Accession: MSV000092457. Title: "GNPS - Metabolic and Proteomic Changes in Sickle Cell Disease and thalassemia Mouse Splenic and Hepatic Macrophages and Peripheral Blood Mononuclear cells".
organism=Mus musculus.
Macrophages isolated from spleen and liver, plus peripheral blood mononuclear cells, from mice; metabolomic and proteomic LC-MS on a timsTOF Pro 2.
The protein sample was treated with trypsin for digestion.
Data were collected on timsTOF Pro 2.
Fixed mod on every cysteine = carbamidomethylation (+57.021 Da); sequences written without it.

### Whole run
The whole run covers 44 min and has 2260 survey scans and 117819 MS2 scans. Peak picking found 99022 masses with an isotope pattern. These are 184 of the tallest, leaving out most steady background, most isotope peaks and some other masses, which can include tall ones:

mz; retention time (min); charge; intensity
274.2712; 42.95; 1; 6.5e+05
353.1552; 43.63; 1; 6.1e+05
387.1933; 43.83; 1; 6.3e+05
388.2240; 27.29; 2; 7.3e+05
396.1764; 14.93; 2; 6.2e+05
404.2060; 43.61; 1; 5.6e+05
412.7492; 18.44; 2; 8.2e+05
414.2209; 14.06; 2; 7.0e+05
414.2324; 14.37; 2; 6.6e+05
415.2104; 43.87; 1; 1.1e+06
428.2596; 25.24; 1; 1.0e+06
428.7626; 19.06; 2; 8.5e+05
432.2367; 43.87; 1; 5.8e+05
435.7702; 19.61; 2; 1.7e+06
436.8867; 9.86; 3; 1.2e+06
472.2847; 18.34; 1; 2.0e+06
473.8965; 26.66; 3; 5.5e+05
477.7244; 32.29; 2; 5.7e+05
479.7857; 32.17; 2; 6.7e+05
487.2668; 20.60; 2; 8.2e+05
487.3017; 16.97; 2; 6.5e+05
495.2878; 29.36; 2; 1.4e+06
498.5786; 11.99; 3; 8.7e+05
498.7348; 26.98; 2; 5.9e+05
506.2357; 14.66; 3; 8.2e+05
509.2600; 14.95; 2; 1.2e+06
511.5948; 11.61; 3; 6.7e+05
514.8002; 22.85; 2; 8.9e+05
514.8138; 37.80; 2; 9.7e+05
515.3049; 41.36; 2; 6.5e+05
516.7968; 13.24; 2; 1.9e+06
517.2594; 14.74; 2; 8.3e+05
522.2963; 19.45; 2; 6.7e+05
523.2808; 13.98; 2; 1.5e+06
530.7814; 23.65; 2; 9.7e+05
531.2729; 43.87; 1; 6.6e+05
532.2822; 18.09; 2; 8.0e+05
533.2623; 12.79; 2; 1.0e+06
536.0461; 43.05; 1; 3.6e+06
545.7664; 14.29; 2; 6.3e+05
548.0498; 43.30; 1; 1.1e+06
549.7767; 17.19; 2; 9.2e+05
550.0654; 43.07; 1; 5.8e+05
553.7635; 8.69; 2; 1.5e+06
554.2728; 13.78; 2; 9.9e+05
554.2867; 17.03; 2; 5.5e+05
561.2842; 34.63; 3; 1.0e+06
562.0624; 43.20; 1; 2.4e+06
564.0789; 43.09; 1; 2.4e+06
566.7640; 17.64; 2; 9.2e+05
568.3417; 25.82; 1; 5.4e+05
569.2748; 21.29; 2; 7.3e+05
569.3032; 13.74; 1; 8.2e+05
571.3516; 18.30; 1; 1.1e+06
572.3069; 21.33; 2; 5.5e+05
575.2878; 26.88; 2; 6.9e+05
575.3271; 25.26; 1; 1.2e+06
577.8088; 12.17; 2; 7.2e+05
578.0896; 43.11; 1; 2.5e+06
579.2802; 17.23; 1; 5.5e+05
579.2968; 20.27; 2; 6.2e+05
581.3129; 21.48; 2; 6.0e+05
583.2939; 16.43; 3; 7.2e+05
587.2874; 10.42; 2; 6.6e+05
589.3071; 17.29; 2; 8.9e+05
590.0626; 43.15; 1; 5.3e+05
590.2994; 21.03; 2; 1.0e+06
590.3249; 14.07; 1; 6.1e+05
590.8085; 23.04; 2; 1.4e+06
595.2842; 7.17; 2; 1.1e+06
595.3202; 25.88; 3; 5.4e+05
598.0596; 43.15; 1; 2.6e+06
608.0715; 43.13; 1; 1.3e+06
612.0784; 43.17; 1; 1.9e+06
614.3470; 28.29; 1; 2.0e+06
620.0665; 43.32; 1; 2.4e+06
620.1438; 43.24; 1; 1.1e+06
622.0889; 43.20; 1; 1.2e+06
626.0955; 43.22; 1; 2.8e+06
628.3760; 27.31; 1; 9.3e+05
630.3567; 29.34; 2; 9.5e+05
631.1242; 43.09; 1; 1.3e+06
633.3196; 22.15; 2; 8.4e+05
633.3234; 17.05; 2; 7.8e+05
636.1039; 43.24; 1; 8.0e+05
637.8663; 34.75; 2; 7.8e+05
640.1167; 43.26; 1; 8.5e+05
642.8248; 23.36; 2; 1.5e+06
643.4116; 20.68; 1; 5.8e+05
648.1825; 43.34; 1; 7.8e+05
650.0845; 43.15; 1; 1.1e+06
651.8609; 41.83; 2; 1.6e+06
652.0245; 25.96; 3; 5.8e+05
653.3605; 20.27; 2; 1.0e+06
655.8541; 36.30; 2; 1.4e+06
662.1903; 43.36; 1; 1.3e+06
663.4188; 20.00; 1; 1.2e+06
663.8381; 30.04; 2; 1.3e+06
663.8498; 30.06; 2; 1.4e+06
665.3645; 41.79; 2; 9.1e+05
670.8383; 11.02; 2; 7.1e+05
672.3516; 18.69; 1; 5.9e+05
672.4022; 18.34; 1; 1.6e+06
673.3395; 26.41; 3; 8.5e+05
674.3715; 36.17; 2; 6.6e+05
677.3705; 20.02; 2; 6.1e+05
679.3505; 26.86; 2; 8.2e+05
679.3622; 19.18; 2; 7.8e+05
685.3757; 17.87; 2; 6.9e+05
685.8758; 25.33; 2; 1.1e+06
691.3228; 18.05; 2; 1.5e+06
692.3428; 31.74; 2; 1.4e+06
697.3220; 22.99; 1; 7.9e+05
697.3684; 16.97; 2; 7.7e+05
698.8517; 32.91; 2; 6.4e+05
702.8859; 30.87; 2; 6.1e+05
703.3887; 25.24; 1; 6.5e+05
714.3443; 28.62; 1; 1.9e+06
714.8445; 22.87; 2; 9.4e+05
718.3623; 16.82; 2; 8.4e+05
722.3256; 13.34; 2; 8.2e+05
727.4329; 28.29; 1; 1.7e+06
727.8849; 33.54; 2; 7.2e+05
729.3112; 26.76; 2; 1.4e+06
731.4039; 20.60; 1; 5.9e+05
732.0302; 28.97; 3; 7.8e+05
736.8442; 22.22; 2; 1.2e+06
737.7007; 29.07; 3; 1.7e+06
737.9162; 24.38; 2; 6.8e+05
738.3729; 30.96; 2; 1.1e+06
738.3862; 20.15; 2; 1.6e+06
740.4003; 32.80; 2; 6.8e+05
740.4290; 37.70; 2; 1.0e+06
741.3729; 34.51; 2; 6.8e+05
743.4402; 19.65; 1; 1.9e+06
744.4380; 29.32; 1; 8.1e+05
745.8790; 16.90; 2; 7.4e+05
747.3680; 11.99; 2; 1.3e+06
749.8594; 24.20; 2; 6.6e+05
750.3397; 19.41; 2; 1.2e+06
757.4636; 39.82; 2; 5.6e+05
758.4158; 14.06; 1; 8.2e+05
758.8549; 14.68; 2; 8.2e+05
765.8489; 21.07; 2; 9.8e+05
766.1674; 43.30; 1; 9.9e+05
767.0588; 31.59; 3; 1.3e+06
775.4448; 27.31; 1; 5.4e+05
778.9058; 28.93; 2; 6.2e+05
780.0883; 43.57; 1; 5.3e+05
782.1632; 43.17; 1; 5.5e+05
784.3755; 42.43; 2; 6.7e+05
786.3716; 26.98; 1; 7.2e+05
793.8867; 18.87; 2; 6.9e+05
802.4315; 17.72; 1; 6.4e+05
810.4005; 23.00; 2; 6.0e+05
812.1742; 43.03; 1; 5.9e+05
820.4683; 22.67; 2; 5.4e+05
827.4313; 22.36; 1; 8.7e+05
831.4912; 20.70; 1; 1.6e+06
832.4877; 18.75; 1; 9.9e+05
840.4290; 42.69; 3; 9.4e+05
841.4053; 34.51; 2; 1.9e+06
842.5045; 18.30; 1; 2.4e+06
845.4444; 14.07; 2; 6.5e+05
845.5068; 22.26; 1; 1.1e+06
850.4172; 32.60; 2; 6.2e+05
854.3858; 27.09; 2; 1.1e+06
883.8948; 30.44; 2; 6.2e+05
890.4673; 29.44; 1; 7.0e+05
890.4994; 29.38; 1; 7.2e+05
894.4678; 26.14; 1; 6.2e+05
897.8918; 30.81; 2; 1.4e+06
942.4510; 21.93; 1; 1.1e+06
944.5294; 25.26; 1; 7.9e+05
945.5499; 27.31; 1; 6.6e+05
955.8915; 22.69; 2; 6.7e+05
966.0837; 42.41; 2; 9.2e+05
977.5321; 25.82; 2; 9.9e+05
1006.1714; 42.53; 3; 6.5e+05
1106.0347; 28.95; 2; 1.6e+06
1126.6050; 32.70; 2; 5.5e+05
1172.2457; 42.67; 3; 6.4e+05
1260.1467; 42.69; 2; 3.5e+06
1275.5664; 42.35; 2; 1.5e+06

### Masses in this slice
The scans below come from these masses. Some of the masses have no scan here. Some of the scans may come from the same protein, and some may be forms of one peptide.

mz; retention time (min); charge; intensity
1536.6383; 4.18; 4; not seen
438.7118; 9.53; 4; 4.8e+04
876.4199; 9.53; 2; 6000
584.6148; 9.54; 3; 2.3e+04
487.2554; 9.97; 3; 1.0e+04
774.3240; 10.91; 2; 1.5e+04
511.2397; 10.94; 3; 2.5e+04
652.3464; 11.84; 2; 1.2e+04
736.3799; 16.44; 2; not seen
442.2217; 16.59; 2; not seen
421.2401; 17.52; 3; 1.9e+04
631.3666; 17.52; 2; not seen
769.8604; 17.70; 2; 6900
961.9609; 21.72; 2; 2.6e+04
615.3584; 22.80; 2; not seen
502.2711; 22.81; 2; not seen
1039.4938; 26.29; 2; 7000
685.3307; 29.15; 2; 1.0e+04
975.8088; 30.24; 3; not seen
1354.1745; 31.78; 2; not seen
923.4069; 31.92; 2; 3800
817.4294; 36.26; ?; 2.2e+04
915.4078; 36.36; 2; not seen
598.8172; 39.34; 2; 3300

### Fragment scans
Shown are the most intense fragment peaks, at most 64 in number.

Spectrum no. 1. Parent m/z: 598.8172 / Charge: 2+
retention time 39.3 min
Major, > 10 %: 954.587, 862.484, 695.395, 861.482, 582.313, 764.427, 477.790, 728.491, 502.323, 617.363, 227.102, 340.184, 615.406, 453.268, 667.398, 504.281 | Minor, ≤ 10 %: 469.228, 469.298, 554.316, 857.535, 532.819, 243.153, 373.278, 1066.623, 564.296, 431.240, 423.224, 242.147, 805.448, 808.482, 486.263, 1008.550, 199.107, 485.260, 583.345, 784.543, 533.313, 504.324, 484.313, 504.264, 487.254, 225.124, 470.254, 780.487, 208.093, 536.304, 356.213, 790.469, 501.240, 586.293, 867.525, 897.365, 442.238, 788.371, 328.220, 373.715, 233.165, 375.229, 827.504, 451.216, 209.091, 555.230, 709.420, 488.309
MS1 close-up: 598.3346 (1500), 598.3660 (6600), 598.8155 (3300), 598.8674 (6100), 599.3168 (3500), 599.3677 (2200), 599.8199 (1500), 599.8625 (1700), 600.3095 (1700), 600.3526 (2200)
Peak labels: 373.715 = y_6-H2O²⁺, 375.229 = y_3, 431.240 = y_7²⁺, 486.263 = y_4-H2O, 487.254 = y_4-NH3, 504.281 = y_4, 617.363 = y_5, 764.427 = y_6, 861.482 = y_7, 862.484 = y_7 isotope, 1008.550 = y_8
Assignment: STFPFLESLR, 0.99
Probable second peptide in the scan: IQPEILELIK, charge 2, m/z 598.36; its peaks: 242.147 = b_2, 373.278 = y_3, 502.323 = y_4, 615.406 = y_5, 728.491 = y_6, 857.535 = y_7, 954.587 = y_8

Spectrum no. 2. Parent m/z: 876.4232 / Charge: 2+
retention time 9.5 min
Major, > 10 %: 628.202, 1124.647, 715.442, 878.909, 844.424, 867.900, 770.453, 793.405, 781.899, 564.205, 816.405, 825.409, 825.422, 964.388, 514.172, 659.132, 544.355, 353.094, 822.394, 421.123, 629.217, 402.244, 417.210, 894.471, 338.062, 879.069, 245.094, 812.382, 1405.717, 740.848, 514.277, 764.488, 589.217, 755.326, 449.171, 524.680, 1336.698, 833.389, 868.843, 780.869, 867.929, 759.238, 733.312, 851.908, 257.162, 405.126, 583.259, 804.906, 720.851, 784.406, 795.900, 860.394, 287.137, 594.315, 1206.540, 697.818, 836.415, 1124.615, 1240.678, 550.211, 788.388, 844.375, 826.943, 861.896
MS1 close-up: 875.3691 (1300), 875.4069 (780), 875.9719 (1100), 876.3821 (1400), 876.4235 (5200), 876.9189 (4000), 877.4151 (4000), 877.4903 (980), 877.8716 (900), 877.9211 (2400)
Peak labels: 544.355 = y_4, 564.205 = b_5-CH4SO, 628.202 = b_5, 770.453 = y_6, 781.899 = y_13²⁺, 844.424 = precursor-CH4SO²⁺, 867.900 = precursor-NH3²⁺, 964.388 = b_8-H2O, 1124.647 = y_9
Assignment: [+42.0106]-M[+15.9949]EGHDPKEPEQLRK, 0.90

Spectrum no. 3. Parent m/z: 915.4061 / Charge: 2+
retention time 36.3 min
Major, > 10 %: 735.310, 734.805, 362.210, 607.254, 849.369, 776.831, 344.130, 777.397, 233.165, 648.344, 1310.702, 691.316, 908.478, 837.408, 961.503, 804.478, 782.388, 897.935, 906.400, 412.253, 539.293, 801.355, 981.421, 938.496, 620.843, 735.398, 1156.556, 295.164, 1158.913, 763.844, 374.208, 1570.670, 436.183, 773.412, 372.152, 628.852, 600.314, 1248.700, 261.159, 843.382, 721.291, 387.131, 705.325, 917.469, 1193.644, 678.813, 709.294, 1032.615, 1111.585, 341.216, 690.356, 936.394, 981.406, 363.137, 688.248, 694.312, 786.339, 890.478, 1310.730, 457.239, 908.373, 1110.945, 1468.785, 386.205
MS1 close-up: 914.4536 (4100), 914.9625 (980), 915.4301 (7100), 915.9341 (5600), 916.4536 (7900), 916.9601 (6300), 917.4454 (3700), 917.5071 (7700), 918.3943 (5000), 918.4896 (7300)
Peak labels: 233.165 = a_2, 261.159 = b_2, 362.210 = b_3, 436.183 = y_3, 607.254 = y_5, 705.325 = b_6, 734.805 = y_12²⁺, 776.831 = y_13-NH3²⁺, 849.369 = y_7, 906.400 = precursor-H2O²⁺, 981.421 = b_8
Assignment: LFTPMDFEIEGNCEK, 0.90

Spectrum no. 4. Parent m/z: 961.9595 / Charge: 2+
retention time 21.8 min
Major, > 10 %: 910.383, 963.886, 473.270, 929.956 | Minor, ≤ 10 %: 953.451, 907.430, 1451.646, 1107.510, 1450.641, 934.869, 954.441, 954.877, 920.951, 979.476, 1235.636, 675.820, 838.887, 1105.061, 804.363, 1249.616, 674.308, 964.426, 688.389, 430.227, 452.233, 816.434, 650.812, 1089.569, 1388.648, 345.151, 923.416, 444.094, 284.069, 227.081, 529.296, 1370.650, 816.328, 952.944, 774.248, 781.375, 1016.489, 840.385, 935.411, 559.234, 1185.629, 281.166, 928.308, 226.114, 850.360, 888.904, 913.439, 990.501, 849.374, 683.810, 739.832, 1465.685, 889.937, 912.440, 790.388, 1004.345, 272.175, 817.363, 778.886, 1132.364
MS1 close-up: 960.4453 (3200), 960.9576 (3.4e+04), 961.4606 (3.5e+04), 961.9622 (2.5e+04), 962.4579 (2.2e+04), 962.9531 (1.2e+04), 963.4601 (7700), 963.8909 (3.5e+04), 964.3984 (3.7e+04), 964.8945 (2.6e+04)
Peak labels: 345.151 = b_3, 473.270 = y_4, 674.308 = b_6, 781.375 = y_13-NH3²⁺, 816.328 = b_7-H2O, 888.904 = b_15²⁺, 929.956 = precursor-CH4SO²⁺, 952.944 = precursor-H2O²⁺, 953.451 = precursor-NH3²⁺, 990.501 = y_8, 1089.569 = y_9, 1450.641 = b_12, 1451.646 = b_12 isotope, 1465.685 = y_12
Assignment: WGTLTDCVVM[+15.9949]RDPQTK, 0.90

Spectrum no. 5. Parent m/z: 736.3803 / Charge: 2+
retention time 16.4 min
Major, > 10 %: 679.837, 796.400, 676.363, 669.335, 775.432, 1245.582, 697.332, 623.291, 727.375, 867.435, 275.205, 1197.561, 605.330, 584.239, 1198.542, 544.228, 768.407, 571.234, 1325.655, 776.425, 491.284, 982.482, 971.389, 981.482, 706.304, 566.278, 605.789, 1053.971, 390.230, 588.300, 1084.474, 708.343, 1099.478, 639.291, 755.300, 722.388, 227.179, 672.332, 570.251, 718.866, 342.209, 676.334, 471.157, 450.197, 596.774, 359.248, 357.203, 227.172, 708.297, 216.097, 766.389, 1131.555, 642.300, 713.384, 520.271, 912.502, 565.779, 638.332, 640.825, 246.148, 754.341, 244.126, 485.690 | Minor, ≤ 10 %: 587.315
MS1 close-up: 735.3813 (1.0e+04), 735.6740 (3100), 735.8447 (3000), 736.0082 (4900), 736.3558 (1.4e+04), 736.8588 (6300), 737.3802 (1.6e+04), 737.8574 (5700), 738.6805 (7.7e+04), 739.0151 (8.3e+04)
Peak labels: 216.097 = internal NT, 227.179 = b_2, 275.205 = y_2, 342.209 = b_3, 390.230 = y_3, 491.284 = y_4, 565.779 = y_9²⁺, 587.315 = y_5-H2O, 588.300 = y_5-NH3, 605.330 = y_5, 623.291 = y_10²⁺, 669.335 = a_5, 676.363 = y_6, 679.837 = y_11²⁺, 697.332 = b_5, 727.375 = precursor-H2O²⁺, 768.407 = a_6, 775.432 = y_7, 796.400 = b_6, 867.435 = b_7, 912.502 = y_8, 981.482 = b_8, 982.482 = b_8 isotope, 1197.561 = b_10, 1245.582 = y_10, 1325.655 = b_11
Assignment: ILDW[+31.9898]HVANTDKK, 0.90

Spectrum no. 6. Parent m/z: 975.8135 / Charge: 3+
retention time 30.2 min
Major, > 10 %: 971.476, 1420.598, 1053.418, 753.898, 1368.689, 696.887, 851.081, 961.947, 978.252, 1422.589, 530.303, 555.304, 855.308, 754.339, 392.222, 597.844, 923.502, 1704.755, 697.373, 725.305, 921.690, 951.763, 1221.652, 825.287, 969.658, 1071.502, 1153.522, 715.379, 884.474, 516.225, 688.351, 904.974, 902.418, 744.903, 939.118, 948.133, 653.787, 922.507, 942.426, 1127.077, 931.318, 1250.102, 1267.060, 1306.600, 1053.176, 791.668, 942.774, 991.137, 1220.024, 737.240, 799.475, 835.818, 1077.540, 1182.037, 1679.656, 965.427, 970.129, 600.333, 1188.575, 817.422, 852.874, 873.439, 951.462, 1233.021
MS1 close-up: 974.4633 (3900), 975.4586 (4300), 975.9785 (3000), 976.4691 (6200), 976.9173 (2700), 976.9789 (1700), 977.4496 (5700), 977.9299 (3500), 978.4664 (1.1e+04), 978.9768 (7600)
Peak labels: 688.351 = b_12-NH3²⁺, 744.903 = b_13-NH3²⁺, 852.874 = y_15²⁺, 922.507 = b_8, 951.462 = b_17-H2O²⁺, 970.129 = precursor-NH3³⁺, 1221.652 = b_10, 1420.598 = y_12, 1704.755 = y_15
Assignment: QRPIQGLEWIGNIDPSDSETHYNQK, 0.60

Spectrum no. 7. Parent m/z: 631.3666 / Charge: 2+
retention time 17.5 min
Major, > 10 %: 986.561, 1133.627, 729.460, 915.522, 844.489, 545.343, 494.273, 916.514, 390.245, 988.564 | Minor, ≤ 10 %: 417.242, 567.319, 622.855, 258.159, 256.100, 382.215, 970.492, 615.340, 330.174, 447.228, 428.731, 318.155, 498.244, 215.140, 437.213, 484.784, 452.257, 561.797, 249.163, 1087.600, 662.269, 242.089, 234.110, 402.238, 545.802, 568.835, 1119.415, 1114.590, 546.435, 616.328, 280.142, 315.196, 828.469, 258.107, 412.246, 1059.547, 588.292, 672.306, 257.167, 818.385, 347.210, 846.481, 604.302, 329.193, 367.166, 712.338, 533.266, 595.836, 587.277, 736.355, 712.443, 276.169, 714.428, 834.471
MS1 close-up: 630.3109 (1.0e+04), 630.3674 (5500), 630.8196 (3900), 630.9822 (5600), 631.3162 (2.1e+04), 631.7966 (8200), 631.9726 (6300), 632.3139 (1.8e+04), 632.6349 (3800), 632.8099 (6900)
Peak labels: 258.107 = internal AAD, 258.159 = b_2-H2O, 276.169 = b_2, 329.193 = b_3-H2O, 347.210 = b_3, 417.242 = y_3, 484.784 = y_9-H2O²⁺, 533.266 = b_5, 545.343 = y_4, 567.319 = y_10²⁺, 587.277 = b_6-NH3, 604.302 = b_6, 622.855 = precursor-NH3²⁺, 712.443 = y_6-NH3, 729.460 = y_6, 828.469 = b_8-NH3, 844.489 = y_7, 915.522 = y_8, 986.561 = y_9, 1087.600 = b_10, 1133.627 = y_10
Assignment: KFAADAIKLER, 0.99

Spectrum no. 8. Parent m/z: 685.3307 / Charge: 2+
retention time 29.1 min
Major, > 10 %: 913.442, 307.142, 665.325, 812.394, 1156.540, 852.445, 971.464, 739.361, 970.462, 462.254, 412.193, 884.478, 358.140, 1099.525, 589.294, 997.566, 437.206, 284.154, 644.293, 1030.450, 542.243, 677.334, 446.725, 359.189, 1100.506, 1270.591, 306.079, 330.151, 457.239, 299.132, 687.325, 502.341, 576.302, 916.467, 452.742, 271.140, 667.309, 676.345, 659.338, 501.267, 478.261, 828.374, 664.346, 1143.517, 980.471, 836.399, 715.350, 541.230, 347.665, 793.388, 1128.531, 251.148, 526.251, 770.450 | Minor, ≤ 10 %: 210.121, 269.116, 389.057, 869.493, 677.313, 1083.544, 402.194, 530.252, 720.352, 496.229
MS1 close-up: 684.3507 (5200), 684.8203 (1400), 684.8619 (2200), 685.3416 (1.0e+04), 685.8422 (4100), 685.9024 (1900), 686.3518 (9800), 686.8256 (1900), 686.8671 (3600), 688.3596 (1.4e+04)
Peak labels: 271.140 = b_3, 307.142 = y_2, 359.189 = internal GSTL, 665.325 = y_6, 687.325 = b_6-H2O, 812.394 = y_7, 913.442 = y_8, 1099.525 = y_9, 1156.540 = y_10, 1270.591 = y_11
Assignment: VNGWTFGSTLCK, 0.99

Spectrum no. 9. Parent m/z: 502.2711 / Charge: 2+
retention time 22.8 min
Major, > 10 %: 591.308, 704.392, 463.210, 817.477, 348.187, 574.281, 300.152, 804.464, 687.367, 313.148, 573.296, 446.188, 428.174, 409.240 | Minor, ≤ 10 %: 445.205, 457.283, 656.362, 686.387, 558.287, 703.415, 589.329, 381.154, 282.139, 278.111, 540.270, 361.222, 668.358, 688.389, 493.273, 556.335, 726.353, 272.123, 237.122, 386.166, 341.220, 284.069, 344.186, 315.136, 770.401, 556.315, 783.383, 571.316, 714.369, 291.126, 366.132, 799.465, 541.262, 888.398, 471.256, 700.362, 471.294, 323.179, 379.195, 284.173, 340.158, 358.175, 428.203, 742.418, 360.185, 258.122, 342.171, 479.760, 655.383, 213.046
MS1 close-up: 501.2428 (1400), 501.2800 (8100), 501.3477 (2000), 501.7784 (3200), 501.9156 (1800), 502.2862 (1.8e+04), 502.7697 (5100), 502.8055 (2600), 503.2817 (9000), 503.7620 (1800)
Peak labels: 282.139 = b_3-H2O, 300.152 = b_3, 344.186 = y_6-NH3²⁺, 348.187 = y_3, 409.240 = y_7²⁺, 445.205 = y_4-H2O, 446.188 = y_4-NH3, 463.210 = y_4, 471.256 = internal LKDN, 493.273 = precursor-H2O²⁺, 573.296 = y_5-H2O, 574.281 = y_5-NH3, 591.308 = y_5, 656.362 = b_6, 686.387 = y_6-H2O, 687.367 = y_6-NH3, 704.392 = y_6, 770.401 = b_7, 799.465 = y_7-H2O, 817.477 = y_7
Assignment: GELLKDNSK, 0.99

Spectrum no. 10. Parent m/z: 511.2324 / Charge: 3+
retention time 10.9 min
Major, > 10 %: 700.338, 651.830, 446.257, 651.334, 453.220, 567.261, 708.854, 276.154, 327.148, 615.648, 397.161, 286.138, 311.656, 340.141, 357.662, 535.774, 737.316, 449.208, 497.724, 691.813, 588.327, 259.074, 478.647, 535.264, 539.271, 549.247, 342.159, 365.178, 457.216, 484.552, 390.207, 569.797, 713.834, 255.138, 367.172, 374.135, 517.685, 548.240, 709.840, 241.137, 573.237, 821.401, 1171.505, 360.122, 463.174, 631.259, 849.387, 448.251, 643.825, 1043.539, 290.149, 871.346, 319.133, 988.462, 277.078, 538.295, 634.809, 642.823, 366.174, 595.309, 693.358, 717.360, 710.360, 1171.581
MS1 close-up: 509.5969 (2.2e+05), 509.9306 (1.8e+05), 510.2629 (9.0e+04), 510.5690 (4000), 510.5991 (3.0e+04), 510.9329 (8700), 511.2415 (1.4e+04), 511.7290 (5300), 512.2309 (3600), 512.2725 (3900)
Peak labels: none made
Assignment: not identified

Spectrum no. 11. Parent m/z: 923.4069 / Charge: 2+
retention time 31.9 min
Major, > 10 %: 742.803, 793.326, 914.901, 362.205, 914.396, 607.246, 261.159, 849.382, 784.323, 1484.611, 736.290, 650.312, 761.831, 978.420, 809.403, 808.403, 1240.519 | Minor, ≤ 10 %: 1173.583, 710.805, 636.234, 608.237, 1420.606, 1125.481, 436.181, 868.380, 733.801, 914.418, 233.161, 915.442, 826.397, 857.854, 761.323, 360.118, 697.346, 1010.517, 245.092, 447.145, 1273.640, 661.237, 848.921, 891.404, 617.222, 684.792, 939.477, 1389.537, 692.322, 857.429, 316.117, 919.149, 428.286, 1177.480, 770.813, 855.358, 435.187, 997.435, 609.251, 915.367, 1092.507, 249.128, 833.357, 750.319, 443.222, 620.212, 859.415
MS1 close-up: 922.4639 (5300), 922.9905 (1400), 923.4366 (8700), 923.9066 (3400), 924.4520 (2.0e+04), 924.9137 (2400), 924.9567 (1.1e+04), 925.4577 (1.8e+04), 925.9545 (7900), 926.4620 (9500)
Relative to scan 3, this peptide measures about 16.00 Da heavier. Shared peaks include scan 3's b_2, b_3, y_3, y_5 and y_7. Shifted by that mass, divided by the ion's charge: that scan's b_8 to 997.435, y_12²⁺ to 742.803.
Peak labels: 233.161 = a_2, 245.092 = internal PM[+15.9949], 261.159 = b_2, 360.118 = internal PM[+15.9949]D, 362.205 = b_3, 436.181 = y_3, 607.246 = y_5, 636.234 = internal PM[+15.9949]DFE, 710.805 = y_12-CH4SO²⁺, 733.801 = y_12-H2O²⁺, 736.290 = y_6, 742.803 = y_12²⁺, 761.323 = y_13-CH4SO²⁺, 784.323 = y_13-H2O²⁺, 793.326 = y_13²⁺, 849.382 = y_7, 857.854 = y_14-H2O²⁺, 868.380 = b_7, 891.404 = precursor-CH4SO²⁺, 914.396 = precursor-H2O²⁺, 914.901 = precursor-NH3²⁺, 978.420 = y_8, 997.435 = b_8, 1092.507 = b_9-H2O, 1125.481 = y_9, 1240.519 = y_10, 1420.606 = y_12-CH4SO, 1484.611 = y_12
Assignment: LFTPM[+15.9949]DFEIEGNCEK, 0.99

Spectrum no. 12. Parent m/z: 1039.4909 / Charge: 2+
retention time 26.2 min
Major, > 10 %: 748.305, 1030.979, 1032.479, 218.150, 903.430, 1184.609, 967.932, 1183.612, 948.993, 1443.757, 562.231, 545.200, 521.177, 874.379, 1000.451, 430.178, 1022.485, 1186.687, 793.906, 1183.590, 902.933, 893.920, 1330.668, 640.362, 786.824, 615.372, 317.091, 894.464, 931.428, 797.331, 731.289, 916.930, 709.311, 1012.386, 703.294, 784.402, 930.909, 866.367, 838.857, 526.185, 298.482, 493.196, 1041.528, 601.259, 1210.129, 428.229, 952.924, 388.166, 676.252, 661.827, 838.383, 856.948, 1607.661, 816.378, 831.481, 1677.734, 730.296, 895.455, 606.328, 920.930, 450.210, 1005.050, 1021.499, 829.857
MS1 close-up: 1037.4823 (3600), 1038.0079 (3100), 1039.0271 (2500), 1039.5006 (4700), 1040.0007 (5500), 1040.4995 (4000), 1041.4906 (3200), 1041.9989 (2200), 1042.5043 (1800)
Peak labels: 218.150 = y_2, 388.166 = internal CNI, 521.177 = b_4, 615.372 = y_7, 730.296 = b_6-H2O, 731.289 = b_6-NH3, 748.305 = b_6, 829.857 = b_15-H2O²⁺, 838.857 = b_15²⁺, 874.379 = b_16²⁺, 893.920 = y_17-H2O²⁺, 902.933 = y_17²⁺, 903.430 = y_17²⁺ isotope, 930.909 = b_17²⁺, 1030.979 = precursor-NH3²⁺, 1183.612 = y_12, 1184.609 = y_12 isotope, 1330.668 = y_13, 1443.757 = y_14
Assignment: WSSCNIFSTQDHAAAAIAK, 0.99

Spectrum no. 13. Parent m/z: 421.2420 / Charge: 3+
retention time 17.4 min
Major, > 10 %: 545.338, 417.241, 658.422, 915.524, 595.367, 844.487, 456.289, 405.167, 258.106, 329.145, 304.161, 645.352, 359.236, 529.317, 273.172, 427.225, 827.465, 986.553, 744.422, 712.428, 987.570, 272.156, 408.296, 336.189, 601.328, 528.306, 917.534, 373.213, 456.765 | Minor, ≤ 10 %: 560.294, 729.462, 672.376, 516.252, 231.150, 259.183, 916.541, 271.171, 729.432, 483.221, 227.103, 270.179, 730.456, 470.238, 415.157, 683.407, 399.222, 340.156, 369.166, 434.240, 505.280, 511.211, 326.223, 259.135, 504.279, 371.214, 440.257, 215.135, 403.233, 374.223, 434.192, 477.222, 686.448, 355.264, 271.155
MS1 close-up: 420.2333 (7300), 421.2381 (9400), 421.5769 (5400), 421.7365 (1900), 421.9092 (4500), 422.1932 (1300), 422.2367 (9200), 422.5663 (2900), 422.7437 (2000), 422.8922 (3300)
Same neutral mass as scan 7, at another charge and at about the same time. Shared peaks include that scan's y_3, y_4, y_6, y_7, y_8 and y_9.
Peak labels: 258.106 = internal AAD, 273.172 = y_4²⁺, 304.161 = y_2, 329.145 = internal AADA, 417.241 = y_3, 528.306 = y_4-NH3, 545.338 = y_4, 658.422 = y_5, 712.428 = y_6-NH3, 729.462 = y_6, 844.487 = y_7, 915.524 = y_8, 986.553 = y_9
Assignment: KFAADAIKLER, 0.99

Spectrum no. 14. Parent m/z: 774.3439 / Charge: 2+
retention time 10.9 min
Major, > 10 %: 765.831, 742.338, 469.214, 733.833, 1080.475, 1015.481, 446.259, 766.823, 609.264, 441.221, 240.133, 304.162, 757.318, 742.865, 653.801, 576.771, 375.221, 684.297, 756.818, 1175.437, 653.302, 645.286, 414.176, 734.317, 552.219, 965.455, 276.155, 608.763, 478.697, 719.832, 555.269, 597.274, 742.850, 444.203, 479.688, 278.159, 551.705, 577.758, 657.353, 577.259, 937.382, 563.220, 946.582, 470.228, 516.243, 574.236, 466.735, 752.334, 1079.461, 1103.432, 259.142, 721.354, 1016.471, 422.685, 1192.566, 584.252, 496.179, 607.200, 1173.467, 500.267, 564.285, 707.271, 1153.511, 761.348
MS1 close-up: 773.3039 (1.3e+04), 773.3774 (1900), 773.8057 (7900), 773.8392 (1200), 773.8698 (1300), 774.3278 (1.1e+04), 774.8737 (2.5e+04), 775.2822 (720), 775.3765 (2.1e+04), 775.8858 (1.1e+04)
Peak labels: 276.155 = y_2, 304.162 = a_2, 375.221 = y_3, 414.176 = b_6²⁺, 441.221 = a_3, 446.259 = y_4, 469.214 = b_3, 496.179 = internal HNED, 608.763 = y_10²⁺, 657.353 = y_6-CH4SO, 721.354 = y_6, 742.338 = precursor-CH4SO²⁺, 765.831 = precursor-NH3²⁺, 937.382 = b_7-H2O, 1079.461 = y_9, 1173.467 = b_9
Assignment: W[+31.9898]LHNEDQM[+15.9949]AVEK, 0.90

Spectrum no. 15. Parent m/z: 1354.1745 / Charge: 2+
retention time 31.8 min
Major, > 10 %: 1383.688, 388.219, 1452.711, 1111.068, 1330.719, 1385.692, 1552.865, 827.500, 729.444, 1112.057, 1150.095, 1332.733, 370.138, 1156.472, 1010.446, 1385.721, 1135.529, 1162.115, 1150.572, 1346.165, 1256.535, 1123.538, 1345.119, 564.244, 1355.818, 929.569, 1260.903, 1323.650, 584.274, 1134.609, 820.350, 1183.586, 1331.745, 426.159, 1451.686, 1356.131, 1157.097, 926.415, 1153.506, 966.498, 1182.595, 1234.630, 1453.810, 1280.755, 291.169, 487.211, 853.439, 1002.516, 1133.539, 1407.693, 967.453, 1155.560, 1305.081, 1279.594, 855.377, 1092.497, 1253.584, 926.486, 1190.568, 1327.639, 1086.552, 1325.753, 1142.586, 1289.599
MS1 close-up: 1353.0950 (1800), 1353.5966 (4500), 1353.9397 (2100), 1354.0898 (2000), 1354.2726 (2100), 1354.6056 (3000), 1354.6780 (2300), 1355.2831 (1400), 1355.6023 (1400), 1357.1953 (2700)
Peak labels: 291.169 = y_3, 370.138 = b_4-H2O, 388.219 = y_4, 487.211 = b_5, 584.274 = b_6, 827.500 = y_8, 855.377 = b_9, 926.415 = b_10, 1111.068 = y_22²⁺, 1156.472 = b_12, 1451.686 = b_15
Assignment: ANSDVPGDVADDVPVAQETVQVIPGSK, 0.90

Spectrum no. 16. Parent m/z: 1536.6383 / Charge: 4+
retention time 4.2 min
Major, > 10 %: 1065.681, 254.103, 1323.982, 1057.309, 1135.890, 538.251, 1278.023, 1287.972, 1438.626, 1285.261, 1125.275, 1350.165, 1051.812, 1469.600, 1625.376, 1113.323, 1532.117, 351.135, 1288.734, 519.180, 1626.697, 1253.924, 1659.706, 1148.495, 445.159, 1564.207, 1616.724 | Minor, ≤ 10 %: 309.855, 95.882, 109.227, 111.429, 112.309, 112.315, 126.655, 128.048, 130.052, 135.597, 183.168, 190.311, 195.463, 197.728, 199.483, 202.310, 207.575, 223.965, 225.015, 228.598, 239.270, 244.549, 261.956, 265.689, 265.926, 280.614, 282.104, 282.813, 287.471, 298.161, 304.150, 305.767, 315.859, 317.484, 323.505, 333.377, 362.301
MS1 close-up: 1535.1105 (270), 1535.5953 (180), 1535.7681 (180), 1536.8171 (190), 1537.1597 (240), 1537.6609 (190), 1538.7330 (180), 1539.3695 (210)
Peak labels: none made
Assignment: no confident match

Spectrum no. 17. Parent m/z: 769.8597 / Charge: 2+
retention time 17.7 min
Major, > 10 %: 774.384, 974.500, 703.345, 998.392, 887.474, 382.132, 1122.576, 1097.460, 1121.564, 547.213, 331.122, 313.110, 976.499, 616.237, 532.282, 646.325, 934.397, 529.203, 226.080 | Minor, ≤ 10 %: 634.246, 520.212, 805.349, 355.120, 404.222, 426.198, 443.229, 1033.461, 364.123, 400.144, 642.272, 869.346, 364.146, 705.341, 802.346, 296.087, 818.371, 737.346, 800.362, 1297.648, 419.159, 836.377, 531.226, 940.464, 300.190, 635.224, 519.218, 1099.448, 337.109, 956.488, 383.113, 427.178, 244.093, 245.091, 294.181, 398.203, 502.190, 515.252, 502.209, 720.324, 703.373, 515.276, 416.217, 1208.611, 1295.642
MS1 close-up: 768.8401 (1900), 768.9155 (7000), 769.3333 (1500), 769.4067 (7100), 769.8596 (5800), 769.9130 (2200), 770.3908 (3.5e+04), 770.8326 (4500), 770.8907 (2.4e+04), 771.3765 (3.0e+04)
Peak labels: 226.080 = b_2-H2O, 244.093 = b_2, 313.110 = b_3-H2O, 331.122 = b_3, 400.144 = b_4-H2O, 404.222 = y_3, 515.252 = y_4-NH3, 532.282 = y_4, 547.213 = b_5-H2O, 634.246 = b_6-H2O, 635.224 = b_6-NH3, 646.325 = y_5, 703.345 = y_6, 705.341 = y_13²⁺, 774.384 = y_7, 818.371 = b_8-H2O, 836.377 = b_8, 887.474 = y_8, 956.488 = y_9-H2O, 974.500 = y_9, 1121.564 = y_10, 1122.576 = y_10 isotope, 1208.611 = y_11, 1295.642 = y_12
Assignment: ENSSFSLAGNQQTR, 0.99

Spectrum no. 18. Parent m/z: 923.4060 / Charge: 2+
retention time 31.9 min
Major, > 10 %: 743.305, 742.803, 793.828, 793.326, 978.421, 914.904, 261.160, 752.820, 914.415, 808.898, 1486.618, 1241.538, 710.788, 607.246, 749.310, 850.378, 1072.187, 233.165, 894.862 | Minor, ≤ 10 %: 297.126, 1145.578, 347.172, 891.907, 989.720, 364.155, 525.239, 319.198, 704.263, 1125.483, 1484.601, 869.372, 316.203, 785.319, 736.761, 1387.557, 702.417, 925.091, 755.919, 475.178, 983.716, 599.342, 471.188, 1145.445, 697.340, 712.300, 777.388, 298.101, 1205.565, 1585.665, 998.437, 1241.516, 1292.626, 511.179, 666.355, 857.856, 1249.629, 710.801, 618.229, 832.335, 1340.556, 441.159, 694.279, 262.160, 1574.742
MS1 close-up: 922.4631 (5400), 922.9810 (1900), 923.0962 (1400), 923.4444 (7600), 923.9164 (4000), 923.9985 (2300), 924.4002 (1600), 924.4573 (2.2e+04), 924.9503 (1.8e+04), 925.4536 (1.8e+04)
Same precursor as scan 11 and at about the same time. Shared peaks include scan 11's b_2, y_5, y_8, y_9, y_12, y_12²⁺ and y_13²⁺.
Peak labels: 233.165 = a_2, 261.160 = b_2, 607.246 = y_5, 694.279 = y_11²⁺, 710.801 = y_12-CH4SO²⁺, 742.803 = y_12²⁺, 743.305 = y_12²⁺ isotope, 793.326 = y_13²⁺, 850.378 = b_7-H2O, 857.856 = y_14-H2O²⁺, 914.904 = precursor-NH3²⁺, 978.421 = y_8, 1125.483 = y_9, 1387.557 = y_11, 1484.601 = y_12, 1585.665 = y_13
Assignment: LFTPM[+15.9949]DFEIEGNCEK, 0.90

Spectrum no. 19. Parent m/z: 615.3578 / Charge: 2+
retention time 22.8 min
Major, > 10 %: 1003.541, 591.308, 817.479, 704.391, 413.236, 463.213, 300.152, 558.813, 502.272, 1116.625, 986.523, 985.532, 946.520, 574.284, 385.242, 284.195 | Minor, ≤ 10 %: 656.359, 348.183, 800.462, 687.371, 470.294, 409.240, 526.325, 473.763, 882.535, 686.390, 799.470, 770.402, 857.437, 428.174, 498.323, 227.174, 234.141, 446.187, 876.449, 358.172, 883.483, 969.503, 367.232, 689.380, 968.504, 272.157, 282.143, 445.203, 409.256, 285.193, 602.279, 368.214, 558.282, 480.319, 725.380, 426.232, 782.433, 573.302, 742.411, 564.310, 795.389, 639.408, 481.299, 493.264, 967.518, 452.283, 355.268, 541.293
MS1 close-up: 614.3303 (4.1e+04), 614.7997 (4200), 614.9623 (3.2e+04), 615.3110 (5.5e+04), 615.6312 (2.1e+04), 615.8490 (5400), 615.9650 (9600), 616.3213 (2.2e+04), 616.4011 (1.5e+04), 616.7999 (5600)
Against scan 9, the neutral mass is about 226.17 Da heavier. The peaks in common include that scan's y_3, y_4, y_5, y_6, y_7 and y_7²⁺. Moved by the same mass: that scan's b_3 to 526.325 (b_5 here), b_6 to 882.535 (b_8 here).
Peak labels: 227.174 = b_2, 234.141 = y_2, 282.143 = internal LGE-H2O, 284.195 = b_3, 300.152 = internal LGE, 348.183 = y_3, 355.268 = internal LLK, 358.172 = internal KDN, 385.242 = a_4, 409.240 = y_7²⁺, 413.236 = b_4, 445.203 = y_4-H2O, 446.187 = y_4-NH3, 463.213 = y_4, 470.294 = internal LLKD, 473.763 = y_8²⁺, 493.264 = y_9-H2O²⁺, 502.272 = y_9²⁺, 526.325 = b_5, 558.813 = y_10²⁺, 573.302 = y_5-H2O, 574.284 = y_5-NH3, 591.308 = y_5, 639.408 = b_6, 686.390 = y_6-H2O, 687.371 = y_6-NH3, 704.391 = y_6, 799.470 = y_7-H2O, 800.462 = y_7-NH3, 817.479 = y_7, 882.535 = b_8, 946.520 = y_8, 985.532 = y_9-H2O, 986.523 = y_9-NH3, 1003.541 = y_9, 1116.625 = y_10
Assignment: LLGELLKDNSK, 0.99

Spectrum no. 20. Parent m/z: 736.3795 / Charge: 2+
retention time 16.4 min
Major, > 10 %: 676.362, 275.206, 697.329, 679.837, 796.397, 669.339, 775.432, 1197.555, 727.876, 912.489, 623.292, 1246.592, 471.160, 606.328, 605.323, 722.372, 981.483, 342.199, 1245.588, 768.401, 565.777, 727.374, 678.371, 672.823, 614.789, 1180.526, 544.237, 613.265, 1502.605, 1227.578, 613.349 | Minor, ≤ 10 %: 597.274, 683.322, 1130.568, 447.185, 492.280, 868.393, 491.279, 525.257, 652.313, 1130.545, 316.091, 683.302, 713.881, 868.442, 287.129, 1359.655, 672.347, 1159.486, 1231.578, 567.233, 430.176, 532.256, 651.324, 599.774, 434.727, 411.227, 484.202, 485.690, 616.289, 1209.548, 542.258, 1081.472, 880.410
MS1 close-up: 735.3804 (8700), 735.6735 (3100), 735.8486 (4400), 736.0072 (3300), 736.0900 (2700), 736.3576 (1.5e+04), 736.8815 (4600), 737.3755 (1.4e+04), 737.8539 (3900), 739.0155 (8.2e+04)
Same precursor as scan 5 and at about the same time. Recurring here: that scan's y_5, y_6, y_7, y_8, y_9²⁺, y_10, y_10²⁺ and y_11²⁺.
Peak labels: 275.206 = y_2, 342.199 = b_3, 447.185 = internal LDW[+31.9898], 471.160 = internal DW[+31.9898]H, 491.279 = y_4, 542.258 = b_4-H2O, 565.777 = y_9²⁺, 605.323 = y_5, 614.789 = y_10-NH3²⁺, 623.292 = y_10²⁺, 669.339 = a_5, 676.362 = y_6, 679.837 = y_11²⁺, 697.329 = b_5, 727.374 = precursor-H2O²⁺, 727.876 = precursor-NH3²⁺, 768.401 = a_6, 775.432 = y_7, 796.397 = b_6, 912.489 = y_8, 981.483 = b_8, 1130.568 = y_9, 1180.526 = b_10-NH3, 1197.555 = b_10, 1227.578 = y_10-H2O, 1245.588 = y_10
Assignment: ILDW[+31.9898]HVANTDKK, 0.90

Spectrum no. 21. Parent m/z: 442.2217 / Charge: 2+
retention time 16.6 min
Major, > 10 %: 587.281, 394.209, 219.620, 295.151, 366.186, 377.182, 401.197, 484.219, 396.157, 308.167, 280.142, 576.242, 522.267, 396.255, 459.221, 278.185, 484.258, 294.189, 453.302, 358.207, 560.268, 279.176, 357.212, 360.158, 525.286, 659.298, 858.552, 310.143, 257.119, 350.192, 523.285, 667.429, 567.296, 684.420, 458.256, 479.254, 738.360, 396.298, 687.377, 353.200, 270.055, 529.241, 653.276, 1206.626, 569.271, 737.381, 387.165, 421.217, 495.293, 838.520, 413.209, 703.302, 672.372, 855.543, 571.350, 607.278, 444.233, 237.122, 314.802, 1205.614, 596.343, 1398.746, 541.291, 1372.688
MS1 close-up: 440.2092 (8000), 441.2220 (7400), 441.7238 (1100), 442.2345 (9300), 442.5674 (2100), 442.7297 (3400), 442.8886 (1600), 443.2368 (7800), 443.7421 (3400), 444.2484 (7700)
Peak labels: none made
Assignment: no peptide assigned

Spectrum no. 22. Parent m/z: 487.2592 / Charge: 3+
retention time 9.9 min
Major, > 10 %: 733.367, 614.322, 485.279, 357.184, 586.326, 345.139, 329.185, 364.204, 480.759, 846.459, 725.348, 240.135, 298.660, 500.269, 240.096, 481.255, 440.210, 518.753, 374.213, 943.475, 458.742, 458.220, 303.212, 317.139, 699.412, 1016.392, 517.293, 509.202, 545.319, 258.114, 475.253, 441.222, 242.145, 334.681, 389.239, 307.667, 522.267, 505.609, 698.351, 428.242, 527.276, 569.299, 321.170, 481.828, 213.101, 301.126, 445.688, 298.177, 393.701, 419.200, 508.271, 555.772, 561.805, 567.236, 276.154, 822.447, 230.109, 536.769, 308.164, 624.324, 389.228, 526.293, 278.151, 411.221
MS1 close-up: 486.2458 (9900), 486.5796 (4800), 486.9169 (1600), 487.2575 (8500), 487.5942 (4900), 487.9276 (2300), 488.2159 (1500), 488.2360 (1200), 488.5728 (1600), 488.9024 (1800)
Peak labels: 276.154 = y_2, 298.660 = b_5-H2O²⁺, 307.667 = b_5²⁺, 329.185 = a_3, 345.139 = internal SEQ, 357.184 = b_3, 364.204 = b_6²⁺, 389.239 = y_3, 458.220 = internal AEKE, 481.255 = precursor-H2O³⁺, 485.279 = b_4, 500.269 = y_4-NH3, 517.293 = y_4, 527.276 = b_9-H2O²⁺, 586.326 = a_5, 614.322 = b_5, 733.367 = y_6, 846.459 = y_7, 943.475 = b_8
Assignment: RAEKELSEQIEK, 0.99

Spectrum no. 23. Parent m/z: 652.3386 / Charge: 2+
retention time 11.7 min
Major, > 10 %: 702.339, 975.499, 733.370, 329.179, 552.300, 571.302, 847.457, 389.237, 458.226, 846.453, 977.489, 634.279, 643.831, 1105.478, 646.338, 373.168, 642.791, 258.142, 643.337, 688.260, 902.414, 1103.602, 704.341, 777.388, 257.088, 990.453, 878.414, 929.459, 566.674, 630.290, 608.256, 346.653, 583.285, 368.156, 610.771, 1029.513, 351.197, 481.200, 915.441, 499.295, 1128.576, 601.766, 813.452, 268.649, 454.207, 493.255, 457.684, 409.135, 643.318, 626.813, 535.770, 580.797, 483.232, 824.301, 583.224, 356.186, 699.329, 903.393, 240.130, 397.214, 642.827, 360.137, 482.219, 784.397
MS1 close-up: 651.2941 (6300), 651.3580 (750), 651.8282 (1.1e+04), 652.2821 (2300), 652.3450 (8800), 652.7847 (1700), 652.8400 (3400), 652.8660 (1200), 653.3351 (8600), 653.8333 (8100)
Compared with scan 22, the neutral mass is about 156.09 Da lighter. Recurring here: scan 22's y_3, y_6 and y_7. Shifted by that mass: that scan's b_4 to 329.179 (b_3 here), b_5 to 458.226 (b_4 here).
Peak labels: 258.142 = y_2-H2O, 329.179 = b_3, 389.237 = y_3, 458.226 = b_4, 499.295 = y_4-H2O, 552.300 = y_9²⁺, 571.302 = b_5, 643.337 = precursor-H2O²⁺, 643.831 = precursor-NH3²⁺, 646.338 = y_5, 733.370 = y_6, 846.453 = y_7, 915.441 = b_8, 975.499 = y_8, 1103.602 = y_9
Assignment: AEKELSEQIEK, 0.99

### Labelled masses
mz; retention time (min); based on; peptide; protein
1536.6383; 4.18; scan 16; unassigned; -
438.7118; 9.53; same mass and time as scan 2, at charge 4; [+42.0106]-M[+15.9949]EGHDPKEPEQLRK; a variant or close relative of Hnrnpa3
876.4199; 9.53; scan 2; [+42.0106]-M[+15.9949]EGHDPKEPEQLRK; a variant or close relative of Hnrnpa3
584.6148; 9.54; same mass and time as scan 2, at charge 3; [+42.0106]-M[+15.9949]EGHDPKEPEQLRK; a variant or close relative of Hnrnpa3
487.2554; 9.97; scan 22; RAEKELSEQIEK; Ezr
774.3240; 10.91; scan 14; W[+31.9898]LHNEDQM[+15.9949]AVEK; Taldo1
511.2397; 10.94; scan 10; unassigned; -
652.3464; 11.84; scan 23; AEKELSEQIEK; Ezr
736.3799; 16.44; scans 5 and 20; ILDW[+31.9898]HVANTDKK; Taldo1
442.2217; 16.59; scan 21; unassigned; -
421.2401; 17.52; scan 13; KFAADAIKLER; Taldo1
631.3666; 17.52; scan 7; KFAADAIKLER; Taldo1
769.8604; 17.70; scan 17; ENSSFSLAGNQQTR; Sp100
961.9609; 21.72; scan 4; WGTLTDCVVM[+15.9949]RDPQTK; Hnrnpa3
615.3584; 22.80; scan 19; LLGELLKDNSK; Taldo1
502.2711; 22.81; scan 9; GELLKDNSK; Taldo1
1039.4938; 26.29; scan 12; WSSCNIFSTQDHAAAAIAK; Ahcy
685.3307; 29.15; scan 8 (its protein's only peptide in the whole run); VNGWTFGSTLCK; Cxcr2 (rests on one peptide)
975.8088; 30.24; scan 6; QRPIQGLEWIGNIDPSDSETHYNQK (uncertain); Ighv1-52, if the peptide is right
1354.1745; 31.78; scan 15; ANSDVPGDVADDVPVAQETVQVIPGSK; Osbpl2
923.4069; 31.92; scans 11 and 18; LFTPM[+15.9949]DFEIEGNCEK; Sp100
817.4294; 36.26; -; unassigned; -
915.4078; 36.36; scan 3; LFTPMDFEIEGNCEK; Sp100
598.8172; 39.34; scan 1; STFPFLESLR; Sp100 (or a close relative)

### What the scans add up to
- Scans 1, 3, 11, 17 and 18: 3 peptides of Nuclear autoantigen Sp-100 (Sp100, O35892). These scans cover residues 42-51, 245-258 and 420-434 of its 482 residues. 1 of the peptides could also come from a close relative.
- Scans 2 and 4: 2 peptides of Heterogeneous nuclear ribonucleoprotein A3 (Hnrnpa3, Q8BG05) or of its close relatives.
- Scans 5, 7, 9, 13, 14, 19 and 20: 5 peptides of Transaldolase (Taldo1, Q93092). These scans cover residues 193-204, 259-269, 296-307 and 314-324 of its 337 residues.
- Scans 22 and 23: 2 peptides of Ezrin (Ezr, P26040). These scans cover residues 360-371 of its 586 residues.